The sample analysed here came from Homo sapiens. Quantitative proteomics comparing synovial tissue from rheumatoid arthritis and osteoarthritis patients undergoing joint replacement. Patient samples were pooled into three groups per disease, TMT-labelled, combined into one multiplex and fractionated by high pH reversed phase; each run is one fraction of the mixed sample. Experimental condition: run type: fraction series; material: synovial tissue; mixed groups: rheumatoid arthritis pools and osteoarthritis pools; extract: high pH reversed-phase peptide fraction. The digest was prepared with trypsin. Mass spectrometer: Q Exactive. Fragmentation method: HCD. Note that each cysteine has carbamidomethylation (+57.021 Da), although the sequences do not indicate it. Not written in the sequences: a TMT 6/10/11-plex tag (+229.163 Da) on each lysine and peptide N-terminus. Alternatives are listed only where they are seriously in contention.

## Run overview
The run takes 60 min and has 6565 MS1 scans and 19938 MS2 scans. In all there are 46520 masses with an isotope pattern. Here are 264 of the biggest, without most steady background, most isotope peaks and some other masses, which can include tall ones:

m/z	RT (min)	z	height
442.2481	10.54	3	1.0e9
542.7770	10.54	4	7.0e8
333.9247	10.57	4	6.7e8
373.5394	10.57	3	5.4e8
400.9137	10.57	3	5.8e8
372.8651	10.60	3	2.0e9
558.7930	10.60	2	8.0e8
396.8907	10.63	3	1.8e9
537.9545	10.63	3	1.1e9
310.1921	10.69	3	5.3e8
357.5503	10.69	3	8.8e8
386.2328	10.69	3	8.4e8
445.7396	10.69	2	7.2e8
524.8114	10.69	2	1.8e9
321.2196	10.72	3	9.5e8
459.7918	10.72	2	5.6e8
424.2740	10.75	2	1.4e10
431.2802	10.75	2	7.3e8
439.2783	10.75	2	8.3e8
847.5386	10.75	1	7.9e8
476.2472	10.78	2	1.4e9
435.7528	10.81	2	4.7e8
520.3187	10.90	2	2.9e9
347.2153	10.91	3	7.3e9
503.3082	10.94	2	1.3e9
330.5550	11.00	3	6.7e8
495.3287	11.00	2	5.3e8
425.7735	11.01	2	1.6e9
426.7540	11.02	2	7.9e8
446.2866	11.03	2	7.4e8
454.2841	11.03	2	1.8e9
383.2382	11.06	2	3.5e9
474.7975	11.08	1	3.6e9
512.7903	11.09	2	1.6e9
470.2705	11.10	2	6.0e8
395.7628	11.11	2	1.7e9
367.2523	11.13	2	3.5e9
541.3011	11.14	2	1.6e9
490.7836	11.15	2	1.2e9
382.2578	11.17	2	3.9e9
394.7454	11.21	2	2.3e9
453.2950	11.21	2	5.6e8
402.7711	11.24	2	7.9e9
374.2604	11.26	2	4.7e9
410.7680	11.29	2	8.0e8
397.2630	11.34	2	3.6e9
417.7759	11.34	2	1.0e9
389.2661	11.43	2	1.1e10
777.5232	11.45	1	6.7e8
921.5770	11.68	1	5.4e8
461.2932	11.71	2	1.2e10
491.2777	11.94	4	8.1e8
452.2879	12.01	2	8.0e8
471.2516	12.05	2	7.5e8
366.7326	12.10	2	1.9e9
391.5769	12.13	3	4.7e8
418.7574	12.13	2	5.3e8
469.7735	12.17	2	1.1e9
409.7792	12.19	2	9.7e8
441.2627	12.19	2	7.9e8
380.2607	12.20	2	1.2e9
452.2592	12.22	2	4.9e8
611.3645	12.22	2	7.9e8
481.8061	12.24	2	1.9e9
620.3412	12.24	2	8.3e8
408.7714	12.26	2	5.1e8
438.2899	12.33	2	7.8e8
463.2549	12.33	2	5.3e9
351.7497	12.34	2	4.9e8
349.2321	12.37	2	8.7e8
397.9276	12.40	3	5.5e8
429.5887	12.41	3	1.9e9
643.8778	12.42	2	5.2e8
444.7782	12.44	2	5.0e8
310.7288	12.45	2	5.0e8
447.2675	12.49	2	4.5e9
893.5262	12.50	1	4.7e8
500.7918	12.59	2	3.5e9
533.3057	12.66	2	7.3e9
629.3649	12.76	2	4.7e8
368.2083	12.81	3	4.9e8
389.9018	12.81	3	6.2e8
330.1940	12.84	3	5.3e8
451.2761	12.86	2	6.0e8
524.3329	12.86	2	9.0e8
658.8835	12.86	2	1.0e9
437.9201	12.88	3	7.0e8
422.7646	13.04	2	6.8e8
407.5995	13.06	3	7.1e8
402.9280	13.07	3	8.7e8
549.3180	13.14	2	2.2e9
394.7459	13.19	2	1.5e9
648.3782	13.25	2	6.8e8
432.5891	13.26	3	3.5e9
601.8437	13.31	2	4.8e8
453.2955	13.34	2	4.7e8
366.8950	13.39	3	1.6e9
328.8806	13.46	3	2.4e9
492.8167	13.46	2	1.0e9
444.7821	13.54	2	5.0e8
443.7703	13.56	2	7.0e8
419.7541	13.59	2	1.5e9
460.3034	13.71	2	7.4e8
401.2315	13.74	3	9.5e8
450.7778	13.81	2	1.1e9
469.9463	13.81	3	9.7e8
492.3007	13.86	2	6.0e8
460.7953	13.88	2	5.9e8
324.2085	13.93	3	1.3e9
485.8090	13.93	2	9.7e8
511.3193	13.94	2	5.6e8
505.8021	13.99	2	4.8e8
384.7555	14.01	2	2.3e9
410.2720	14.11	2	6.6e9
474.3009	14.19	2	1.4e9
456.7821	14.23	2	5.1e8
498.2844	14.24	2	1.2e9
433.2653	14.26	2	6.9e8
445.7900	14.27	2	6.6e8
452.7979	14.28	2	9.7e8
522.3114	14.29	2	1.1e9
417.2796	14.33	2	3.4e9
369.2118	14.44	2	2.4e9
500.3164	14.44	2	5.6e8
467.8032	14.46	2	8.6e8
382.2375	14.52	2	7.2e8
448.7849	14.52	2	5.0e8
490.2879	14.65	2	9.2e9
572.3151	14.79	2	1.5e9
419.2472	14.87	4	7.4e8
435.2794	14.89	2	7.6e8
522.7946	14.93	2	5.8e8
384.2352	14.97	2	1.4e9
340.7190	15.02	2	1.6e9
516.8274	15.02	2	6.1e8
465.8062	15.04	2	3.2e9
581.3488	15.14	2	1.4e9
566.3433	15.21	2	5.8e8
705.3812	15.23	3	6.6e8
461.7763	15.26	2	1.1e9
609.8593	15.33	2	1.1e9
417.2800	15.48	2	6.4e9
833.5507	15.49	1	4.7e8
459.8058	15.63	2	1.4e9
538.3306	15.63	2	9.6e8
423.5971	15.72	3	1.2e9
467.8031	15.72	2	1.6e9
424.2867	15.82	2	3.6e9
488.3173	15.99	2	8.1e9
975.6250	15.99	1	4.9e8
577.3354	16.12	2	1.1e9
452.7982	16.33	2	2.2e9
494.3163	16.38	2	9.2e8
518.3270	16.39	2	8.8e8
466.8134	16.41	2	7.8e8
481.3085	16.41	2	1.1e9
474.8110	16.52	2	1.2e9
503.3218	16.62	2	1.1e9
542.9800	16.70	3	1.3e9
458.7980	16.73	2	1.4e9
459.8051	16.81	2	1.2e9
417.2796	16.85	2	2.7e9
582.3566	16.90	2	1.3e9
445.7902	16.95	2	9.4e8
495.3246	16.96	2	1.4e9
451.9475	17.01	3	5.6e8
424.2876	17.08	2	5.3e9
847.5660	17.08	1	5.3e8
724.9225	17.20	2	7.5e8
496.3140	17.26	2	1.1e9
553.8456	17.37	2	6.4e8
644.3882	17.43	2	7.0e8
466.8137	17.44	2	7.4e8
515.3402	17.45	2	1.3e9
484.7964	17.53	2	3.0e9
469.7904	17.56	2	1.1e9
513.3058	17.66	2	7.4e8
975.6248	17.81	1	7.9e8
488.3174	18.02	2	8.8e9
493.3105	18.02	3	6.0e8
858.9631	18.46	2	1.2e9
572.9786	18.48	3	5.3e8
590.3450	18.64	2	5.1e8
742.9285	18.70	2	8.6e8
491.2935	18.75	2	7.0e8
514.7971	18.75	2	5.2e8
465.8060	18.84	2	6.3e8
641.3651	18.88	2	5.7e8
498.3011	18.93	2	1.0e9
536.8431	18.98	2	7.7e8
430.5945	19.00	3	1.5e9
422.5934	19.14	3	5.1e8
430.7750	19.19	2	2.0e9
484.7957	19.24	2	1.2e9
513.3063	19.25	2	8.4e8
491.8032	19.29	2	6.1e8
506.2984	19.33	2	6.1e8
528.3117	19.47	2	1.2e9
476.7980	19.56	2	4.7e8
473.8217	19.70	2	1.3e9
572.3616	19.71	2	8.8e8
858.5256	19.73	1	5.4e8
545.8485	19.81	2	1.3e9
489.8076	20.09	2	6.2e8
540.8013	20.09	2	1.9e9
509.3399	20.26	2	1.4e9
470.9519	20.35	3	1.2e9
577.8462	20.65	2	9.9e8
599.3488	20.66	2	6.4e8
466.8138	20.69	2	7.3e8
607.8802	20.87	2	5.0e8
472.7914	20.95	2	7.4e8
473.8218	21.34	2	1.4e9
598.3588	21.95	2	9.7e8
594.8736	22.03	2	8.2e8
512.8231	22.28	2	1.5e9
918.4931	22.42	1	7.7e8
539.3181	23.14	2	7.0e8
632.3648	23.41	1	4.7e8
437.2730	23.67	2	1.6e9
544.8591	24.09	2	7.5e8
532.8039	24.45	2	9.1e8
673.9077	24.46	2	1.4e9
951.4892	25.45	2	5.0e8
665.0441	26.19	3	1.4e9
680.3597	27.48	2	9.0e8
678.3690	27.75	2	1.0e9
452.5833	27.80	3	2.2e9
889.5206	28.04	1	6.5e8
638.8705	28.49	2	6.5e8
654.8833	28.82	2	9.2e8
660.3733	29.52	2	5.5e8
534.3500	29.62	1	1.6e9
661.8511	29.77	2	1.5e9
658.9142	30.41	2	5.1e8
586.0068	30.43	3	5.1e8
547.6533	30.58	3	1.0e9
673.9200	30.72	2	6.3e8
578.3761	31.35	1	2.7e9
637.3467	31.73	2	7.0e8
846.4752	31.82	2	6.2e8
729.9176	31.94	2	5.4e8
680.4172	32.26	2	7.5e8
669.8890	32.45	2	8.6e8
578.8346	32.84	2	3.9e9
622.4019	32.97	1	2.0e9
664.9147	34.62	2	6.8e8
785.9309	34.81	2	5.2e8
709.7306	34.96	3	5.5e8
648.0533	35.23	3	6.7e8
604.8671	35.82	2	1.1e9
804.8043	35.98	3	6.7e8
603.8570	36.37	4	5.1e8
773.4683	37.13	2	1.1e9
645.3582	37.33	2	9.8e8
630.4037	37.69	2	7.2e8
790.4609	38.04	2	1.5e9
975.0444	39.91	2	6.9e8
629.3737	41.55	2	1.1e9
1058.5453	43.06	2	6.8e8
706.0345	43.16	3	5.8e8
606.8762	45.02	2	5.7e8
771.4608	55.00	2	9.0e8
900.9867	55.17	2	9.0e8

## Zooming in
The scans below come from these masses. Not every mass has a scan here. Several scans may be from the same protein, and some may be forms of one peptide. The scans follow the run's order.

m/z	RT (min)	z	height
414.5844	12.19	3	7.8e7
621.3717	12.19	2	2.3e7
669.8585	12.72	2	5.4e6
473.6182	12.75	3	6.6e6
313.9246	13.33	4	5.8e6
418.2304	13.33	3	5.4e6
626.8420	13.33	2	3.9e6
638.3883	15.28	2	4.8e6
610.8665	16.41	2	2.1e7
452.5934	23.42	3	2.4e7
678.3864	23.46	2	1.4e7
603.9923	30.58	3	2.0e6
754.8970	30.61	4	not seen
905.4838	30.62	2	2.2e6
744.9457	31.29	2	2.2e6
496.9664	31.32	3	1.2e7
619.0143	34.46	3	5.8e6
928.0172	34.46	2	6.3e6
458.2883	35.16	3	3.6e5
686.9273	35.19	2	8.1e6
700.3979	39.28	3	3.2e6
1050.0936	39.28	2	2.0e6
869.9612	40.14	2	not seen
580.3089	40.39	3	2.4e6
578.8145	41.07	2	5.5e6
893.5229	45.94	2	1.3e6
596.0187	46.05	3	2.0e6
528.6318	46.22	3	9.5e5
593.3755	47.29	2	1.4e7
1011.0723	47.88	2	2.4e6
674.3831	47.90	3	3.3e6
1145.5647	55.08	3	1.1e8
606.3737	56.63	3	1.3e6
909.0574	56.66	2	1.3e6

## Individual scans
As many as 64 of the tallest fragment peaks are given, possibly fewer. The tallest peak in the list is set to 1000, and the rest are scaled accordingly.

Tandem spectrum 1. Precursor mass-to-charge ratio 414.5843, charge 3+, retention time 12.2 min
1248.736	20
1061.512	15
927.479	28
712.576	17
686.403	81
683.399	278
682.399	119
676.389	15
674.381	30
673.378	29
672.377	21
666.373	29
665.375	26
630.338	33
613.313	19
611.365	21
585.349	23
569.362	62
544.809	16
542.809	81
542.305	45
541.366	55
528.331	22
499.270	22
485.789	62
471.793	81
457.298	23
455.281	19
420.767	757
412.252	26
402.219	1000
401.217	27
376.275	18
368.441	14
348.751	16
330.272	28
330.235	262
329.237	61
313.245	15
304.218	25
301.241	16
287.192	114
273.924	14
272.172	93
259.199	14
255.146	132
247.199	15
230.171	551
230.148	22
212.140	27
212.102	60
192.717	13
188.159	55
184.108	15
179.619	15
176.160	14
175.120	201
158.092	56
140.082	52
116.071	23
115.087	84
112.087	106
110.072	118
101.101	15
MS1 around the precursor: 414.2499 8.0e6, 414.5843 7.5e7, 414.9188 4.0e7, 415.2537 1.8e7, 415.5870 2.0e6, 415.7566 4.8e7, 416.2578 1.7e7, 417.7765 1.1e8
ID: GDPNKPR - firm
Peak identities:
Imm-R-NH3	112.087
y1-NH3	158.092
y1	175.120
internal PN-CO	184.108
internal PN	212.102
intact tag	230.171
y2-NH3	255.146
a1	259.199
y2	272.172
b1	287.192
b2	402.219
y5-NH3++	412.252
y5++	420.767
b5++	485.789
b3	499.270
internal PNK	569.362
b4	613.313

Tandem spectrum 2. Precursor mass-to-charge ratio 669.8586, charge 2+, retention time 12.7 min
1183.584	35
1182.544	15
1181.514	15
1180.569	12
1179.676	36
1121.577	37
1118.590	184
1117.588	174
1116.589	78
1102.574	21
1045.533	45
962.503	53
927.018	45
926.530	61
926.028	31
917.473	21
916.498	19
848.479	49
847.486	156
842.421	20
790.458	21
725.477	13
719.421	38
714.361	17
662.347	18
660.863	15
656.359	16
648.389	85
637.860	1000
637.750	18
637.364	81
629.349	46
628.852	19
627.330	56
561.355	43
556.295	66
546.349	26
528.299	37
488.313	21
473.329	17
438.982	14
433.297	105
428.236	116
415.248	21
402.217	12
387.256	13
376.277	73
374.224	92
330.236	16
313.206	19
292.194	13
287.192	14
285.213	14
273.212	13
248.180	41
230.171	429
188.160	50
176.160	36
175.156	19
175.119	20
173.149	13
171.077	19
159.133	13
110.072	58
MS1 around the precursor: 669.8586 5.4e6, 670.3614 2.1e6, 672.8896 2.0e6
ID: M(+15.99)DGAASQGK - firm
Peak identities:
intact tag	230.171
y1	376.277
y7-H2O++	415.248
b2-CH4SO	428.236
y2	433.297
b4-CH4SO	556.295
y3	561.355
b5-CH4SO	627.330
prec-CH4SO++	637.860
y4	648.389
prec-H2O++	660.863
b6-CH4SO	714.361
y5	719.421
y6	790.458
b7-CH4SO	842.421
y7	847.486
y8	962.503

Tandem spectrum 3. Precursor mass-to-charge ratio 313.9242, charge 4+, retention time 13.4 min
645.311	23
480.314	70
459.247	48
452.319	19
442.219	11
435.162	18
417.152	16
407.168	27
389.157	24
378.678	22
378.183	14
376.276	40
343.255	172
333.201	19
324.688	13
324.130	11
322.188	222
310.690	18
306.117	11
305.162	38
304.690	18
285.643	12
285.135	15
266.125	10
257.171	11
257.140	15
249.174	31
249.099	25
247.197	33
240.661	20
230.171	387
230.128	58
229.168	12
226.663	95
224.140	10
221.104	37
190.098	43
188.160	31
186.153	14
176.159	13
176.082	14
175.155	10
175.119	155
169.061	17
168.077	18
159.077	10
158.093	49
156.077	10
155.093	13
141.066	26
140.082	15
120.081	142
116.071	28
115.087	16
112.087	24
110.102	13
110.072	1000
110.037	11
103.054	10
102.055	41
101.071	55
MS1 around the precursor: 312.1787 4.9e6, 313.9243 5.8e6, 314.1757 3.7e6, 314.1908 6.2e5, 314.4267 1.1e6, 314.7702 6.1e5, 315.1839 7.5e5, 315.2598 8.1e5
ID: IHQGEHFR - firm
Peak identities:
Imm-Q	101.071
Imm-E	102.055
Imm-H	110.072
Imm-R-NH3	112.087
Imm-F	120.081
y1-NH3	158.093
y1	175.119
y3++	230.128
intact tag	230.171
b2++	240.661
internal HF-CO	257.140
internal HQ	266.125
internal HF	285.135
y4-H2O++	285.643
b3++	304.690
y2-NH3	305.162
internal GEH-H2O	306.117
y2	322.188
internal GEH	324.130
b4-NH3++	324.688
b4++	333.201
b1	343.255
y6-H2O++	378.183
y6-NH3++	378.678
y3-NH3	442.219
a2	452.319
y3	459.247
b2	480.314
y5	645.311

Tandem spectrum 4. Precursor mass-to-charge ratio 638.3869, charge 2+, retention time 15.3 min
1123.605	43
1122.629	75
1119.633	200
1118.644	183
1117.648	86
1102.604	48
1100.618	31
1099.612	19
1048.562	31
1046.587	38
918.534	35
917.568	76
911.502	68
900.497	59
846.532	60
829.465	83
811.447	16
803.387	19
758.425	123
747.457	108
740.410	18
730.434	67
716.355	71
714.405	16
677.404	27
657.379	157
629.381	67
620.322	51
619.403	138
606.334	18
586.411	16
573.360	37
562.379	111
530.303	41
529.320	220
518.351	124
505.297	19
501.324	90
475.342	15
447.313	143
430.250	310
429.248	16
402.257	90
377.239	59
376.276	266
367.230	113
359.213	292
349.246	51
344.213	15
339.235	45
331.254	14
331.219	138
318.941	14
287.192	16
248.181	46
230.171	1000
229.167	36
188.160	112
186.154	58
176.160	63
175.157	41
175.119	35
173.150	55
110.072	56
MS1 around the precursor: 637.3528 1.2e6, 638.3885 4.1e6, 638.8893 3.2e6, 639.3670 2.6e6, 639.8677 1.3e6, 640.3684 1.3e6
ID: EAVQTAAK - firm
Peak identities:
intact tag	230.171
a1	331.219
b1	359.213
y1	376.276
a2	402.257
b2	430.250
y2	447.313
a3	501.324
y3	518.351
b3	529.320
y4	619.403
prec-H2O++	629.381
b4	657.379
y5-NH3	730.434
b5-H2O	740.410
y5	747.457
b5	758.425
b6-H2O	811.447
b6	829.465
y6	846.532
b7	900.497
y7	917.568

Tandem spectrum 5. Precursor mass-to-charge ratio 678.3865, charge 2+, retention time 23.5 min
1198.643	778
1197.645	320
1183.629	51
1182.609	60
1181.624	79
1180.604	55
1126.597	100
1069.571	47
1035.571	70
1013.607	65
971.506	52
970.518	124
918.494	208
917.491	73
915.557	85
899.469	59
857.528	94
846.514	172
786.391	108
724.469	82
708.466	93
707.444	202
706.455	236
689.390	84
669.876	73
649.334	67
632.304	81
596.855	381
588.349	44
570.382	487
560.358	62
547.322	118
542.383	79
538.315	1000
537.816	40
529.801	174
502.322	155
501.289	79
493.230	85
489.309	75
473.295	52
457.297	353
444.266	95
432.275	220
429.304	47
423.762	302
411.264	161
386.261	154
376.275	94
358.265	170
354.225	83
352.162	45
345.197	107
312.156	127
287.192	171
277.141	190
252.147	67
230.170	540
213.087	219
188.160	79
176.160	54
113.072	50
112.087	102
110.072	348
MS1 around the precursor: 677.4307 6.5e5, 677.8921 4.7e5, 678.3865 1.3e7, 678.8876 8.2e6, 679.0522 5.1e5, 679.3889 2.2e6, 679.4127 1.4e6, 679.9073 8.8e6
ID: GVALHRPDVY - firm
Peak identities:
Imm-H	110.072
Imm-R-NH3	112.087
internal PD	213.087
intact tag	230.170
b1	287.192
internal PDV	312.156
b5++	354.225
a2	358.265
b2	386.261
b6-NH3++	423.762
a3	429.304
b6++	432.275
b3	457.297
y4	493.230
b8-NH3++	529.801
b8++	538.315
b4	570.382
y5-NH3	632.304
y5	649.334
prec-NH3++	669.876
b5	707.444
y6	786.391
b6-NH3	846.514
y7	899.469
y8	970.518
y9	1069.571

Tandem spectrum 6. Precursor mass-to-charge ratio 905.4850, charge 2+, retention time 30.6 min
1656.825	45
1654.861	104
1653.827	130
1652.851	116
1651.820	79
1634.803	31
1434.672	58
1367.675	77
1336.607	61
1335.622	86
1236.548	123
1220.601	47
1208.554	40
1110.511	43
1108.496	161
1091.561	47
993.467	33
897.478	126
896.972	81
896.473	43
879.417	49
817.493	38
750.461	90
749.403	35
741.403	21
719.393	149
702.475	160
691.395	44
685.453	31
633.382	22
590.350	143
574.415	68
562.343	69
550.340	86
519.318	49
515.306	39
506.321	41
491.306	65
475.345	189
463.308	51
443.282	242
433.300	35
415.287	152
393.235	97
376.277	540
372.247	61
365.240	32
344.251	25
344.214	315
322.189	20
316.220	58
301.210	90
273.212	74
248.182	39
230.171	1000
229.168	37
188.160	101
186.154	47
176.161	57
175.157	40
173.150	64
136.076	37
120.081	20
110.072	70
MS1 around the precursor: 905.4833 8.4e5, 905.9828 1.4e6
ID: NVFECNDQVVK - firm
Peak identities:
Imm-F	120.081
intact tag	230.171
a1	316.220
b1	344.214
y1	376.277
a2	415.287
b2	443.282
y2	475.345
y3	574.415
b3	590.350
y4-NH3	685.453
a4	691.395
y4	702.475
b4	719.393
y5	817.493
b5	879.417
prec-H2O++	896.473
prec-NH3++	896.972
prec-NH3++ isotope	897.478
b6	993.467
y7	1091.561
b7	1108.496
a8	1208.554
y8	1220.601
b8	1236.548
b9	1335.622
y9	1367.675
b10	1434.672

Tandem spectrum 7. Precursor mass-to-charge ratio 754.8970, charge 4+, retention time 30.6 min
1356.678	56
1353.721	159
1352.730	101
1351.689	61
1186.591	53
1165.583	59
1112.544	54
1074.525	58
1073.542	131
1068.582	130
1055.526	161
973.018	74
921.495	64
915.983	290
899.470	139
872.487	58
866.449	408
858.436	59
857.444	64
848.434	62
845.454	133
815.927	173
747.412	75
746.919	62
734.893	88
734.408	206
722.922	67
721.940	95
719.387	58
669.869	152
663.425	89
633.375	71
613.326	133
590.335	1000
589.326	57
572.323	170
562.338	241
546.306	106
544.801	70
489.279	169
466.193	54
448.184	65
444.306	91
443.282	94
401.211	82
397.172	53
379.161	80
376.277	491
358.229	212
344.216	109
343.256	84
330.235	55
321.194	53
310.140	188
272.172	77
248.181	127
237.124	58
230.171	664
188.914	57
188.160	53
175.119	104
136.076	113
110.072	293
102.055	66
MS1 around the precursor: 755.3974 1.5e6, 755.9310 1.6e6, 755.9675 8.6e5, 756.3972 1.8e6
ID: TTGTPPDSSLVTYELHSRPEQDK - firm
Peak identities:
Imm-E	102.055
Imm-H	110.072
Imm-Y	136.076
intact tag	230.171
internal PPD	310.140
y1	376.277
internal PPDS	397.172
b3	489.279
y7++	544.801
a4	562.338
b4-H2O	572.323
b4	590.335
y8++	613.326
y9++	669.869
y11++	815.927
y5	845.454
y12-H2O++	857.444
y12++	866.449
b7	899.470
y13++	915.983
b9-H2O	1055.526
b9	1073.542
y18++	1165.583

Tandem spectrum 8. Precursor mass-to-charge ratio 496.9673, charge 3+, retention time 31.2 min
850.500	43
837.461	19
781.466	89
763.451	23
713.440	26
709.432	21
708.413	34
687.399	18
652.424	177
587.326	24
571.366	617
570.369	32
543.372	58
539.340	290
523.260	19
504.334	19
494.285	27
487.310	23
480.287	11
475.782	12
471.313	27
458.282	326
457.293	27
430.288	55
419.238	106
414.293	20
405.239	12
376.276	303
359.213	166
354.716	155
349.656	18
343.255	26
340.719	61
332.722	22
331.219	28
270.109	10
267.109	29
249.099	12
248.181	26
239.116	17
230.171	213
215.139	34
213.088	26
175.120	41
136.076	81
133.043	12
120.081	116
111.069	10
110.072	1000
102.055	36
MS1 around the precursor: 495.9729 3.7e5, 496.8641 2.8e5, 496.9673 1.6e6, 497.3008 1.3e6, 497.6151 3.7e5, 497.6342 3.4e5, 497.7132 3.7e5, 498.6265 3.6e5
ID: EVLHELYK - firm
Peak identities:
Imm-E	102.055
Imm-H	110.072
Imm-Y	136.076
intact tag	230.171
internal HE-CO	239.116
internal HE-H2O	249.099
internal HE	267.109
a1	331.219
b4++	354.716
b1	359.213
y1	376.276
b5++	419.238
a2	430.288
b2	458.282
b6++	475.782
y2	539.340
a3	543.372
b3	571.366
y3	652.424
y4-H2O	763.451
y4	781.466
b5	837.461

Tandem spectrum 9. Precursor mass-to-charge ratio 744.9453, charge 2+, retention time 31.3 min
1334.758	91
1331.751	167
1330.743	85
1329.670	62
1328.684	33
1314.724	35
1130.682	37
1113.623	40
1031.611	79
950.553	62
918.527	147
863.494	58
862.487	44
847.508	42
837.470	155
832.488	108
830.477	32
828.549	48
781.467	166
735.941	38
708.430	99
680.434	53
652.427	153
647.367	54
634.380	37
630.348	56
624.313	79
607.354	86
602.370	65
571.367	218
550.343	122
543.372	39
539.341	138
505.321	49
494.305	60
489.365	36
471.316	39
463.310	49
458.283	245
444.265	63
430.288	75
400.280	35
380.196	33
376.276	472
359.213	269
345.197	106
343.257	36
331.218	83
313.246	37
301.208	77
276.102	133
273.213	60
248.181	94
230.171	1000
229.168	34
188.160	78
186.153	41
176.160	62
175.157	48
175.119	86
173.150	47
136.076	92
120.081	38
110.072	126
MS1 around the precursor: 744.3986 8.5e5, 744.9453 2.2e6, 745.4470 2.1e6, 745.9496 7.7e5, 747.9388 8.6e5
Same neutral mass as scan 8, at another charge and at about the same time. Recurring here: scan 8's b1, b2, b3, b5, y1, y2, y3 and y4.
ID: EVLHELYK - firm
Peak identities:
Imm-H	110.072
Imm-Y	136.076
intact tag	230.171
a1	331.218
b1	359.213
y1	376.276
internal LHE	380.196
a2	430.288
b2	458.283
y2	539.341
a3	543.372
b3	571.367
y3	652.427
a4	680.434
b4	708.430
prec-H2O++	735.941
y4	781.467
b5	837.470
y5	918.527
b6	950.553
y6	1031.611
b7	1113.623
y7	1130.682

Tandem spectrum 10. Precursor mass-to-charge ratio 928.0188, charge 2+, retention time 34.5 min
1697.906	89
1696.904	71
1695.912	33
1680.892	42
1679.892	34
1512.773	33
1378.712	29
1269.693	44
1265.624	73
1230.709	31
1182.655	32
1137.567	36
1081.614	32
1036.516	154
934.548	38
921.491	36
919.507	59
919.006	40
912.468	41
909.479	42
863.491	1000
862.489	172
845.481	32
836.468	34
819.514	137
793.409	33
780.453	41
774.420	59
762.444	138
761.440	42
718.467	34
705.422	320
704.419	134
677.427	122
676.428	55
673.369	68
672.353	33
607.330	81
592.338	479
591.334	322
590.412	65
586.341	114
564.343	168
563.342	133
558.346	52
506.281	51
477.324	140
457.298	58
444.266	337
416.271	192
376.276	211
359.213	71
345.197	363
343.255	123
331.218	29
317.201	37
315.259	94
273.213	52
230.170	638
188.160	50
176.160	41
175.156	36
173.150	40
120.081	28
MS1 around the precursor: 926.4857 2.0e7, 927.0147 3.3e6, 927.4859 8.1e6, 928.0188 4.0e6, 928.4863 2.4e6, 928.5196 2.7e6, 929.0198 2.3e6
ID: LNESTFDTQITK - firm
Peak identities:
Imm-F	120.081
intact tag	230.170
a1	315.259
b1	343.255
y1	376.276
b2	457.298
y2	477.324
a3	558.346
b3	586.341
y3	590.412
b4	673.369
y4	718.467
b5	774.420
y5	819.514
prec-H2O++	919.006
prec-NH3++	919.507
b6	921.491
y6	934.548
b7	1036.516
y7	1081.614
b8	1137.567
y8	1182.655
b9	1265.624
y9	1269.693
b10	1378.712
y11	1512.773

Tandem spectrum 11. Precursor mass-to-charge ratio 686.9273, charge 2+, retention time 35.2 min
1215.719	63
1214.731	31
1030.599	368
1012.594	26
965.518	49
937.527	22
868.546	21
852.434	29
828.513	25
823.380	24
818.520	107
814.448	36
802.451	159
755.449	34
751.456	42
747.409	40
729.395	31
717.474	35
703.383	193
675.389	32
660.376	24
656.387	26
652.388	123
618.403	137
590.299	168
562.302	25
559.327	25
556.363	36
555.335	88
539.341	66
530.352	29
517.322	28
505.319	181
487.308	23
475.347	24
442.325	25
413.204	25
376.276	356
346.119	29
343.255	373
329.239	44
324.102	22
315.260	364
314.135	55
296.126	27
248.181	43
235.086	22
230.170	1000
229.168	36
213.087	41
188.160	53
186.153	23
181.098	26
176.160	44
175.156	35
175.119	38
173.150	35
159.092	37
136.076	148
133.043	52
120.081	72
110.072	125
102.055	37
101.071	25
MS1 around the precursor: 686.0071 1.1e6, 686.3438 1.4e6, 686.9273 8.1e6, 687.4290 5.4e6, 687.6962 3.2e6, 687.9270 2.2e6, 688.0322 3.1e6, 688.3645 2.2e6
ID: IPDTVLEK - firm
Peak identities:
Imm-E	102.055
intact tag	230.170
internal PDT-H2O	296.126
internal PDT	314.135
a1	315.260
b1	343.255
y1	376.276
internal PDTV	413.204
y2-H2O	487.308
y2	505.319
b3	555.335
y3	618.403
b4	656.387
y4	717.474
b5	755.449
y5	818.520
y7-H2O	1012.594
y7	1030.599
Looks chimeric with: SSGEIVYCGQVFEK (3+), giving b4 590.299, y3 652.388, b5 703.383, y4 751.456, b6 802.451, b7 965.518

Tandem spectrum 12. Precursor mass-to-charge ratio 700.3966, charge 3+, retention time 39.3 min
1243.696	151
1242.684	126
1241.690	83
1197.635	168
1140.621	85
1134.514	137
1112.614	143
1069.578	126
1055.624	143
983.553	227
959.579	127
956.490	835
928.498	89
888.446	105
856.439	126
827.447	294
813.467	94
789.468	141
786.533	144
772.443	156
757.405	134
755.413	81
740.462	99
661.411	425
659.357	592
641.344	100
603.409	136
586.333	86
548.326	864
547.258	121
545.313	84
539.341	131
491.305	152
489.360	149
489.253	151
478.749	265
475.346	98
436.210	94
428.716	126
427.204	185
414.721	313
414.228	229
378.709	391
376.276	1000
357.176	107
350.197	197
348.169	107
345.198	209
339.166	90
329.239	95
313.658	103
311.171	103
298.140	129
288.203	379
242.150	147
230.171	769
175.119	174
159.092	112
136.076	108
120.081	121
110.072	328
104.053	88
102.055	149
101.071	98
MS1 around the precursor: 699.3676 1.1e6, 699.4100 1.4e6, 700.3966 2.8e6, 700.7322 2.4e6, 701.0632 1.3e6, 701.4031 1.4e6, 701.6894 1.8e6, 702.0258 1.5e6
ID: VSEGGPAEIAGLQIGDK - firm
Peak identities:
Imm-Q	101.071
Imm-E	102.055
intact tag	230.171
internal IAG	242.150
internal PAE	298.140
b1	329.239
y1	376.276
y2	491.305
b3	545.313
y3	548.326
b5-H2O	641.344
b5	659.357
y4	661.411
y5-NH3	772.443
y5	789.468
b7	827.447
a8	928.498
b8	956.490
y7	959.579
b9	1069.578
a10	1112.614
b10	1140.621
b11	1197.635

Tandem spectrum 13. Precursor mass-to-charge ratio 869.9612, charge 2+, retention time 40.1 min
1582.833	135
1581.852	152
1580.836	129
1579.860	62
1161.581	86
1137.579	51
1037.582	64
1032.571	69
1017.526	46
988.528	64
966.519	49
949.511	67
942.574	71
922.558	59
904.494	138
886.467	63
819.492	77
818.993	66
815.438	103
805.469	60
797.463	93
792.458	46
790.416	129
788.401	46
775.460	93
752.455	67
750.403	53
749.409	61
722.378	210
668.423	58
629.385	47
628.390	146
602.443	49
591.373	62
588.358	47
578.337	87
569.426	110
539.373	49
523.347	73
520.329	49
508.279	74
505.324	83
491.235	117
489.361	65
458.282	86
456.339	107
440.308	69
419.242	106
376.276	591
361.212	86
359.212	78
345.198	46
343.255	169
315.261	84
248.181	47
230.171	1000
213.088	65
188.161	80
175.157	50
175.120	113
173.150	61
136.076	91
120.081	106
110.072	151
ID: MFVDLNPDSDK - firm
Peak identities:
Imm-F	120.081
intact tag	230.171
b1	361.212
y1	376.276
b2	508.279
y3	578.337
b4	722.378
y5	790.416
b6	949.511
b8	1161.581

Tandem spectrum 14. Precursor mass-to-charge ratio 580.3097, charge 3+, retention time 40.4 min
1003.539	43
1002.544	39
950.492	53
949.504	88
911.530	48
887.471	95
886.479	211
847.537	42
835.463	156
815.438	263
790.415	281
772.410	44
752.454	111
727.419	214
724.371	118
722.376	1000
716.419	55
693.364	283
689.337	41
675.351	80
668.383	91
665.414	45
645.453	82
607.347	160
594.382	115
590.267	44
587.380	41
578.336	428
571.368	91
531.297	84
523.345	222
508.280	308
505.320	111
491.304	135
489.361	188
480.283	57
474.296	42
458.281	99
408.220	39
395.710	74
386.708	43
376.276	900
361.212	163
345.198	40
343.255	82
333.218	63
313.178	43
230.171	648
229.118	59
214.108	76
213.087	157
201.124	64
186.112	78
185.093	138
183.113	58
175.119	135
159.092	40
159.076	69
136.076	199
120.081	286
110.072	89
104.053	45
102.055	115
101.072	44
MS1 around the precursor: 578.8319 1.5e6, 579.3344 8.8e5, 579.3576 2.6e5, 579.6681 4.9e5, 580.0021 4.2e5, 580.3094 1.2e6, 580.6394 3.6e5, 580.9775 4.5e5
The same neutral mass as scan 13, at another charge and at about the same time. Shared peaks include that scan's b1, b2, b4, b6, y1, y3 and y5.
ID: MFVDLNPDSDK - firm
Peak identities:
Imm-M	104.053
Imm-F	120.081
internal PD-CO	185.093
internal DL-CO	201.124
internal PD	213.087
internal DL	229.118
intact tag	230.171
a1	333.218
b1	361.212
y1	376.276
y5-H2O++	386.708
y5++	395.710
a2	480.283
y2	491.304
b2	508.280
y3	578.336
b3	607.347
y4-H2O	675.351
y4	693.364
b4	722.376
y5-H2O	772.410
y5	790.415
b5	835.463
b6	949.504

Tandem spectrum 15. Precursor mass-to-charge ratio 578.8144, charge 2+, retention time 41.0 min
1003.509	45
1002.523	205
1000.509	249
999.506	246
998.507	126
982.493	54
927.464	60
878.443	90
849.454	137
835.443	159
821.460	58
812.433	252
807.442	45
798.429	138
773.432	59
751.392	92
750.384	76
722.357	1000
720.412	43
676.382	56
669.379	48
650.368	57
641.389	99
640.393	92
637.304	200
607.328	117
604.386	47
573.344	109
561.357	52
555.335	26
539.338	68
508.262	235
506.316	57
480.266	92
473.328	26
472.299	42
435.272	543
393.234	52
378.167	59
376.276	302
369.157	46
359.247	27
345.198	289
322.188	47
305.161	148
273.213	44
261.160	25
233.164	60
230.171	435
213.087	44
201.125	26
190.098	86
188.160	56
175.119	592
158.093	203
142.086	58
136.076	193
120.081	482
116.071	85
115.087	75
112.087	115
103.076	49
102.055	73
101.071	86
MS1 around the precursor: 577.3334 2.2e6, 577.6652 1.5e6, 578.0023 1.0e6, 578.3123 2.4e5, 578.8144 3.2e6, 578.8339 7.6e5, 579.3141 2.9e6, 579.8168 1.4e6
ID: DYVDLFR - firm
Peak identities:
Imm-R-NH3	112.087
Imm-F	120.081
Imm-Y	136.076
y1-NH3	158.093
y1	175.119
intact tag	230.171
internal LF-CO	233.164
internal LF	261.160
y2-NH3	305.161
y2	322.188
b1	345.198
internal YVD	378.167
y3	435.272
a2	480.266
b2	508.262
b3	607.328
b4	722.357
a5	807.442
y6	812.433
b5	835.443

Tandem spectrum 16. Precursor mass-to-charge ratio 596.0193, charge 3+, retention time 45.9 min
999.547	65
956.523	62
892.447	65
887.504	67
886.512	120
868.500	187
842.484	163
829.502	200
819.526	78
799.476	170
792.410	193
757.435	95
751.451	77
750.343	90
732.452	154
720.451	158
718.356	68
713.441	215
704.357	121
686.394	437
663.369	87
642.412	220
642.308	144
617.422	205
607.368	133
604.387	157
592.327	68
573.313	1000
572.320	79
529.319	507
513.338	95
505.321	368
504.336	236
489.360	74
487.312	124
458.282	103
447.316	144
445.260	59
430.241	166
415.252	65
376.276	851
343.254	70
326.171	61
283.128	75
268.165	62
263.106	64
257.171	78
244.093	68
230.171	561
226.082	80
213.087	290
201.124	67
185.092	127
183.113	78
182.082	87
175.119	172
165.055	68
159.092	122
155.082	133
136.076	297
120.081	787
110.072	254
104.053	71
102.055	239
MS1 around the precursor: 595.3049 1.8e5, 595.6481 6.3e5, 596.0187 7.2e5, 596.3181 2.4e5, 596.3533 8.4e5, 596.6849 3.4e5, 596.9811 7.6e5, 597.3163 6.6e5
ID: IDDILSAPDLQK - firm
Peak identities:
intact tag	230.171
internal PDL	326.171
b1	343.254
y1	376.276
y5++	415.252
b2	458.282
y2-NH3	487.312
y2	504.336
b3	573.313
y9++	607.368
y3	617.422
b4	686.394
y4	732.452
b5	799.476
y5	829.502
b6-H2O	868.500
b6	886.512

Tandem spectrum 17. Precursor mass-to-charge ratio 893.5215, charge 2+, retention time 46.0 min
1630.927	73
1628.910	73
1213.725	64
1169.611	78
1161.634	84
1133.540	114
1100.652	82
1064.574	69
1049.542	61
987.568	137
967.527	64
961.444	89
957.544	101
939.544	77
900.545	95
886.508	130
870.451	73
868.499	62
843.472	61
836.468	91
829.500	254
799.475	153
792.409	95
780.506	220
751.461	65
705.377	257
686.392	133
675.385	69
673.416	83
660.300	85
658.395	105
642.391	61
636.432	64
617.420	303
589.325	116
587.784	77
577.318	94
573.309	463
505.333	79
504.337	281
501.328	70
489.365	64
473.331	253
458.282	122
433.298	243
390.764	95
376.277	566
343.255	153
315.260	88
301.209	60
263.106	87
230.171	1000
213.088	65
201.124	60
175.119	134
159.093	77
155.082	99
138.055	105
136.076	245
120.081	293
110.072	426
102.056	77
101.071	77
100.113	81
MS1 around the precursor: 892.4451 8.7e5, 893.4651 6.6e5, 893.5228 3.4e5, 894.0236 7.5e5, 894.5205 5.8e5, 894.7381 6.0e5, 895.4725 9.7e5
Same neutral mass as scan 16, in a different charge state and at about the same time. Recurring here: scan 16's b3, b4, b5, b6, y1, y2, y3 and y5.
ID: IDDILSAPDLQK - firm
Peak identities:
Imm-Q	101.071
intact tag	230.171
a1	315.260
b1	343.255
y1	376.277
b2	458.282
y2	504.337
b3	573.309
y3	617.420
a4	658.395
b4	686.392
b5	799.475
y5	829.500
b6-H2O	868.499
b6	886.508
b7-H2O	939.544
b7	957.544
y7	987.568
y8	1100.652

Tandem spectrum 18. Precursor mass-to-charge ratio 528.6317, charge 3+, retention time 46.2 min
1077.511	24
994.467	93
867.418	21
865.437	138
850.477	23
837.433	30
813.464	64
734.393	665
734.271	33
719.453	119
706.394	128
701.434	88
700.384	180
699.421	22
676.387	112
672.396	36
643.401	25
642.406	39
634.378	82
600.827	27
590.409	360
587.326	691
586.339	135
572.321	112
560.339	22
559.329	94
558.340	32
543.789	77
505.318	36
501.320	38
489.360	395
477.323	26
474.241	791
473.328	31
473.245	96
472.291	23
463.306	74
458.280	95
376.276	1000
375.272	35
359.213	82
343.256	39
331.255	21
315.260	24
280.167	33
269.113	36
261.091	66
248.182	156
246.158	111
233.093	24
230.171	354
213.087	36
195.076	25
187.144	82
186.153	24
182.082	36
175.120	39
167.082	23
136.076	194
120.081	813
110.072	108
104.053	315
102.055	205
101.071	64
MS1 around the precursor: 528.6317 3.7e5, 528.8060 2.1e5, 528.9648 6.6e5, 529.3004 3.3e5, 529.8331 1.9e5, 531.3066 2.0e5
ID: EDIFMETLK - firm
Peak identities:
Imm-E	102.055
Imm-M	104.053
Imm-F	120.081
intact tag	230.171
internal ME	261.091
b1	359.213
y1	376.276
b2	474.241
y2	489.360
a3	559.329
b3	587.326
y3	590.409
y4-H2O	701.434
a4	706.394
y4	719.453
b4	734.393
b5	865.437
b7-H2O	1077.511

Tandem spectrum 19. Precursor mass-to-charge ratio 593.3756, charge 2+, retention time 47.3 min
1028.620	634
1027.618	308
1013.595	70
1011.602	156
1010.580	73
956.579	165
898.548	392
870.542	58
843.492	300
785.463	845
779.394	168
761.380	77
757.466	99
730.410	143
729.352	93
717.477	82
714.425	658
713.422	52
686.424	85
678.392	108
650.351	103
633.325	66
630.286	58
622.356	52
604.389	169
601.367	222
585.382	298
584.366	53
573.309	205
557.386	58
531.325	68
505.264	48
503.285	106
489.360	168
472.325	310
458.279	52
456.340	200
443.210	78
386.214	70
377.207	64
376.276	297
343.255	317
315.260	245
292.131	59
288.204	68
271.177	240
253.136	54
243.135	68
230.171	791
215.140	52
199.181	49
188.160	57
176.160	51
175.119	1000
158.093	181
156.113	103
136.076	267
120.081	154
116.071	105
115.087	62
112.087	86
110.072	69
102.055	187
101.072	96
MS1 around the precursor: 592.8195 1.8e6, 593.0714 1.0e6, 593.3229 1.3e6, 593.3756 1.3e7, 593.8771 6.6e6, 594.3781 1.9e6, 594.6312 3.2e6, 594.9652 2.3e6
ID: LLEEALLR - firm
Peak identities:
Imm-E	102.055
Imm-R-NH3	112.087
y1-NH3	158.093
y1	175.119
internal LE-CO	215.140
intact tag	230.171
internal LE	243.135
y2-NH3	271.177
y2	288.204
a1	315.260
b1	343.255
b2	456.340
y4	472.325
a3	557.386
prec-H2O++	584.366
b3	585.382
y5	601.367
b4	714.425
y6	730.410
a5	757.466
b5	785.463
y7	843.492
b6	898.548

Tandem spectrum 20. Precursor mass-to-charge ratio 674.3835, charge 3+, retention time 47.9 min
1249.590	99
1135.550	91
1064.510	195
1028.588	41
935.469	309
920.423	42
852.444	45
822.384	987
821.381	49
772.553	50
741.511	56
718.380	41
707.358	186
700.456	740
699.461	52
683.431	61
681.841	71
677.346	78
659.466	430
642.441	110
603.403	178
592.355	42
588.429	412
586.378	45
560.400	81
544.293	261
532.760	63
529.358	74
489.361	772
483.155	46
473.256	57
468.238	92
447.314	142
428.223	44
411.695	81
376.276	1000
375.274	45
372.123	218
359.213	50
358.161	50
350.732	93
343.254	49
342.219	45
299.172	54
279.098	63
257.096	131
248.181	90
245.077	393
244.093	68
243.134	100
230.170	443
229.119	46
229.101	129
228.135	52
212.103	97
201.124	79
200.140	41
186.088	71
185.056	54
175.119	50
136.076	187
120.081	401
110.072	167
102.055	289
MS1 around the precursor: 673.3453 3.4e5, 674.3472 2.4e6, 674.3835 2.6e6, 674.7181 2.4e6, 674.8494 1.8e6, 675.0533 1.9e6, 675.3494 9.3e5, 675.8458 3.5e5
ID: ENAYDLEANLAVLK - firm
Peak identities:
Imm-E	102.055
Imm-Y	136.076
internal NA	186.088
internal NL-CO	200.140
internal DL-CO	201.124
internal NL	228.135
internal DL	229.119
intact tag	230.170
internal LE	243.134
internal YD	279.098
internal ANL	299.172
internal DLE	358.161
b1	359.213
y1	376.276
b2	473.256
y2	489.361
b3	544.293
y3	588.429
y4-NH3	642.441
y4	659.466
b4	707.358
y5	772.553
b5	822.384
b6	935.469
b7	1064.510
b8	1135.550
b9	1249.590

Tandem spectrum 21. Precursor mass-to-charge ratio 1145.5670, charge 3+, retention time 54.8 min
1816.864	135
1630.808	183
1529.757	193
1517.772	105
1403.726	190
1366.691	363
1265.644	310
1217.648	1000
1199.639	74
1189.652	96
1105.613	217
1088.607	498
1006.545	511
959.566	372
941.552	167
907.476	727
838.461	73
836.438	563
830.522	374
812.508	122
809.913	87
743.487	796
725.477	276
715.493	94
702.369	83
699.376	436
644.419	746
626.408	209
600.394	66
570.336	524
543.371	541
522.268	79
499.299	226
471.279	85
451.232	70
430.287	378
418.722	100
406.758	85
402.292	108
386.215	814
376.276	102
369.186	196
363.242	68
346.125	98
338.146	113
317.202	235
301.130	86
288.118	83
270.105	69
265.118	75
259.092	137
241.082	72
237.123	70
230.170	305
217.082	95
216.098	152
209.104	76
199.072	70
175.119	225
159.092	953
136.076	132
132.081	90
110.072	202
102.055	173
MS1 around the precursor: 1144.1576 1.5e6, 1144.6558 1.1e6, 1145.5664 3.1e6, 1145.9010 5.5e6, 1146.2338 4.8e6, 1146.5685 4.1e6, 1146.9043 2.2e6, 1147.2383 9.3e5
ID: SILTVSEEEWNTGETYTCVVAHEALPNR - firm
Peak identities:
Imm-E	102.055
Imm-H	110.072
Imm-Y	136.076
Imm-W	159.092
y1	175.119
internal SE-H2O	199.072
internal AH	209.104
internal NT	216.098
internal SE	217.082
intact tag	230.170
internal TY-CO	237.123
internal EE-H2O	241.082
internal EE	259.092
internal TY	265.118
internal TGE	288.118
internal WN	301.130
b1	317.202
internal AHE	338.146
internal SEE	346.125
y3-NH3	369.186
y3	386.215
a2	402.292
y7++	418.722
b2	430.287
internal HEAL	451.232
y4	499.299
b3	543.371
y5	570.336
b4-H2O	626.408
b4	644.419
y6	699.376
a5	715.493
b5-H2O	725.477
b5	743.487
b6-H2O	812.508
b6	830.522
y7	836.438
y8	907.476
b7-H2O	941.552
b7	959.566
y9	1006.545
b8	1088.607
y10	1105.613
a9	1189.652
b9-H2O	1199.639
b9	1217.648
y11	1265.644
y12	1366.691
b10	1403.726
b11	1517.772
y13	1529.757
y14	1630.808
y16	1816.864

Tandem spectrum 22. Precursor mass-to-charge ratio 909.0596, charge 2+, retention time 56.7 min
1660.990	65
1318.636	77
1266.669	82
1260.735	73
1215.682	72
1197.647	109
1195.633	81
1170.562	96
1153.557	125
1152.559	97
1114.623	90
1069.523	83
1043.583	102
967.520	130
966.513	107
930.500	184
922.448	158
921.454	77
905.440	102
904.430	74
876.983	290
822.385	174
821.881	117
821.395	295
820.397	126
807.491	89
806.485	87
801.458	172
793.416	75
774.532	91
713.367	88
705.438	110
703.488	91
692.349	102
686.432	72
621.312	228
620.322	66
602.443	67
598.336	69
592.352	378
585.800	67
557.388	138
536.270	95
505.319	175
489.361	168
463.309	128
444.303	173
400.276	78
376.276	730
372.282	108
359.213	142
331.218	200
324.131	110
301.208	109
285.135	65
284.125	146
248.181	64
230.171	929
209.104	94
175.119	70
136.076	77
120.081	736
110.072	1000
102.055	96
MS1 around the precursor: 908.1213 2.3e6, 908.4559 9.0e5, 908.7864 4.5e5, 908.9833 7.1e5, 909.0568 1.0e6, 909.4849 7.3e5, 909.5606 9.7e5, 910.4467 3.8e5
ID: TLIEDEIATILK - firm
Peak identities:
Imm-E	102.055
intact tag	230.171
b1	331.218
y1	376.276
b2	444.303
y2	489.361
b3	557.388
y3	602.443
b4	686.432
y4	703.488
y5	774.532
b5	801.458
b6	930.500
b7	1043.583
b8	1114.623
y9	1260.735

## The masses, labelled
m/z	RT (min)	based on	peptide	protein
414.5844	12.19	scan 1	GDPNKPR	HMGB2
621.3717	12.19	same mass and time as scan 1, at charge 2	GDPNKPR	HMGB2
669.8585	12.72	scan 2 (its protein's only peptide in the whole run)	M(+15.99)DGAASQGK	RHEB (rests on one peptide)
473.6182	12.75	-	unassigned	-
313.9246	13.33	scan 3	IHQGEHFR	USP7
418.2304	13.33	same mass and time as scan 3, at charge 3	IHQGEHFR	USP7
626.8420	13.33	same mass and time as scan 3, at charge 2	IHQGEHFR	USP7
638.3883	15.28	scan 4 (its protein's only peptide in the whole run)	EAVQTAAK	DNPEP (rests on one peptide)
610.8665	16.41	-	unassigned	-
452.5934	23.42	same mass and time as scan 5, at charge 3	GVALHRPDVY	IGHM (or a close relative)
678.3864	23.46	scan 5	GVALHRPDVY	IGHM (or a close relative)
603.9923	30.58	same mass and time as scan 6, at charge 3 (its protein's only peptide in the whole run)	NVFECNDQVVK	ITGAM (rests on one peptide)
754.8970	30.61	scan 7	TTGTPPDSSLVTYELHSRPEQDK	DCTN2
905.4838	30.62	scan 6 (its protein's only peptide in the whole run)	NVFECNDQVVK	ITGAM (rests on one peptide)
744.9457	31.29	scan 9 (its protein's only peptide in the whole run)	EVLHELYK	ATP6V1C1 (rests on one peptide)
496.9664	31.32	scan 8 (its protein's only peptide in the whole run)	EVLHELYK	ATP6V1C1 (rests on one peptide)
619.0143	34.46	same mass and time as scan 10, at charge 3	LNESTFDTQITK	PRKDC
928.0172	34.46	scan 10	LNESTFDTQITK	PRKDC
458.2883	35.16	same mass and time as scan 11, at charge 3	IPDTVLEK	PRKDC
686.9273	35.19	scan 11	IPDTVLEK	PRKDC
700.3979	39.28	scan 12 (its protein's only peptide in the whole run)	VSEGGPAEIAGLQIGDK	TAX1BP3 (rests on one peptide)
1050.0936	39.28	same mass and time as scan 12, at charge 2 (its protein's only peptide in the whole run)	VSEGGPAEIAGLQIGDK	TAX1BP3 (rests on one peptide)
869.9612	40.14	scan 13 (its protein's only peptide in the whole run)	MFVDLNPDSDK	GNAQ (or a close relative) (rests on one peptide)
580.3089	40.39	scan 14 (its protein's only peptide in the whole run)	MFVDLNPDSDK	GNAQ (or a close relative) (rests on one peptide)
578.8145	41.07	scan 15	DYVDLFR	PRKDC
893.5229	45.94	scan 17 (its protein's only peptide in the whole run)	IDDILSAPDLQK	ARMCX1 (rests on one peptide)
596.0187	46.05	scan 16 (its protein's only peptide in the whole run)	IDDILSAPDLQK	ARMCX1 (rests on one peptide)
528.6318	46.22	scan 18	EDIFMETLK	AZGP1
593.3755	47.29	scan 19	LLEEALLR	PRKDC (or a close relative)
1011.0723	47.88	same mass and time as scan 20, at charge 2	ENAYDLEANLAVLK	EIF3K
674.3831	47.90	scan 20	ENAYDLEANLAVLK	EIF3K
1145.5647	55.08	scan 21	SILTVSEEEWNTGETYTCVVAHEALPNR	IGHM
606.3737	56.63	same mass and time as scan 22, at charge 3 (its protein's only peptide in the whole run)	TLIEDEIATILK	STK3 (rests on one peptide)
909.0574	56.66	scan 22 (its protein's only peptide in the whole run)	TLIEDEIATILK	STK3 (rests on one peptide)

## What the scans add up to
- Scans 5 and 21: 2 peptides of Immunoglobulin heavy constant mu (IGHM, P01871). These scans cover residues 323-332 and 396-423 of its 474 residues. 1 of the peptides could also come from a close relative.
- Scans 10, 11, 15 and 19: 4 peptides of DNA-dependent protein kinase catalytic subunit (PRKDC, P78527). These scans cover residues 166-173, 526-532, 1858-1869 and 2892-2899 of its 4128 residues. 1 of the peptides could also come from a close relative.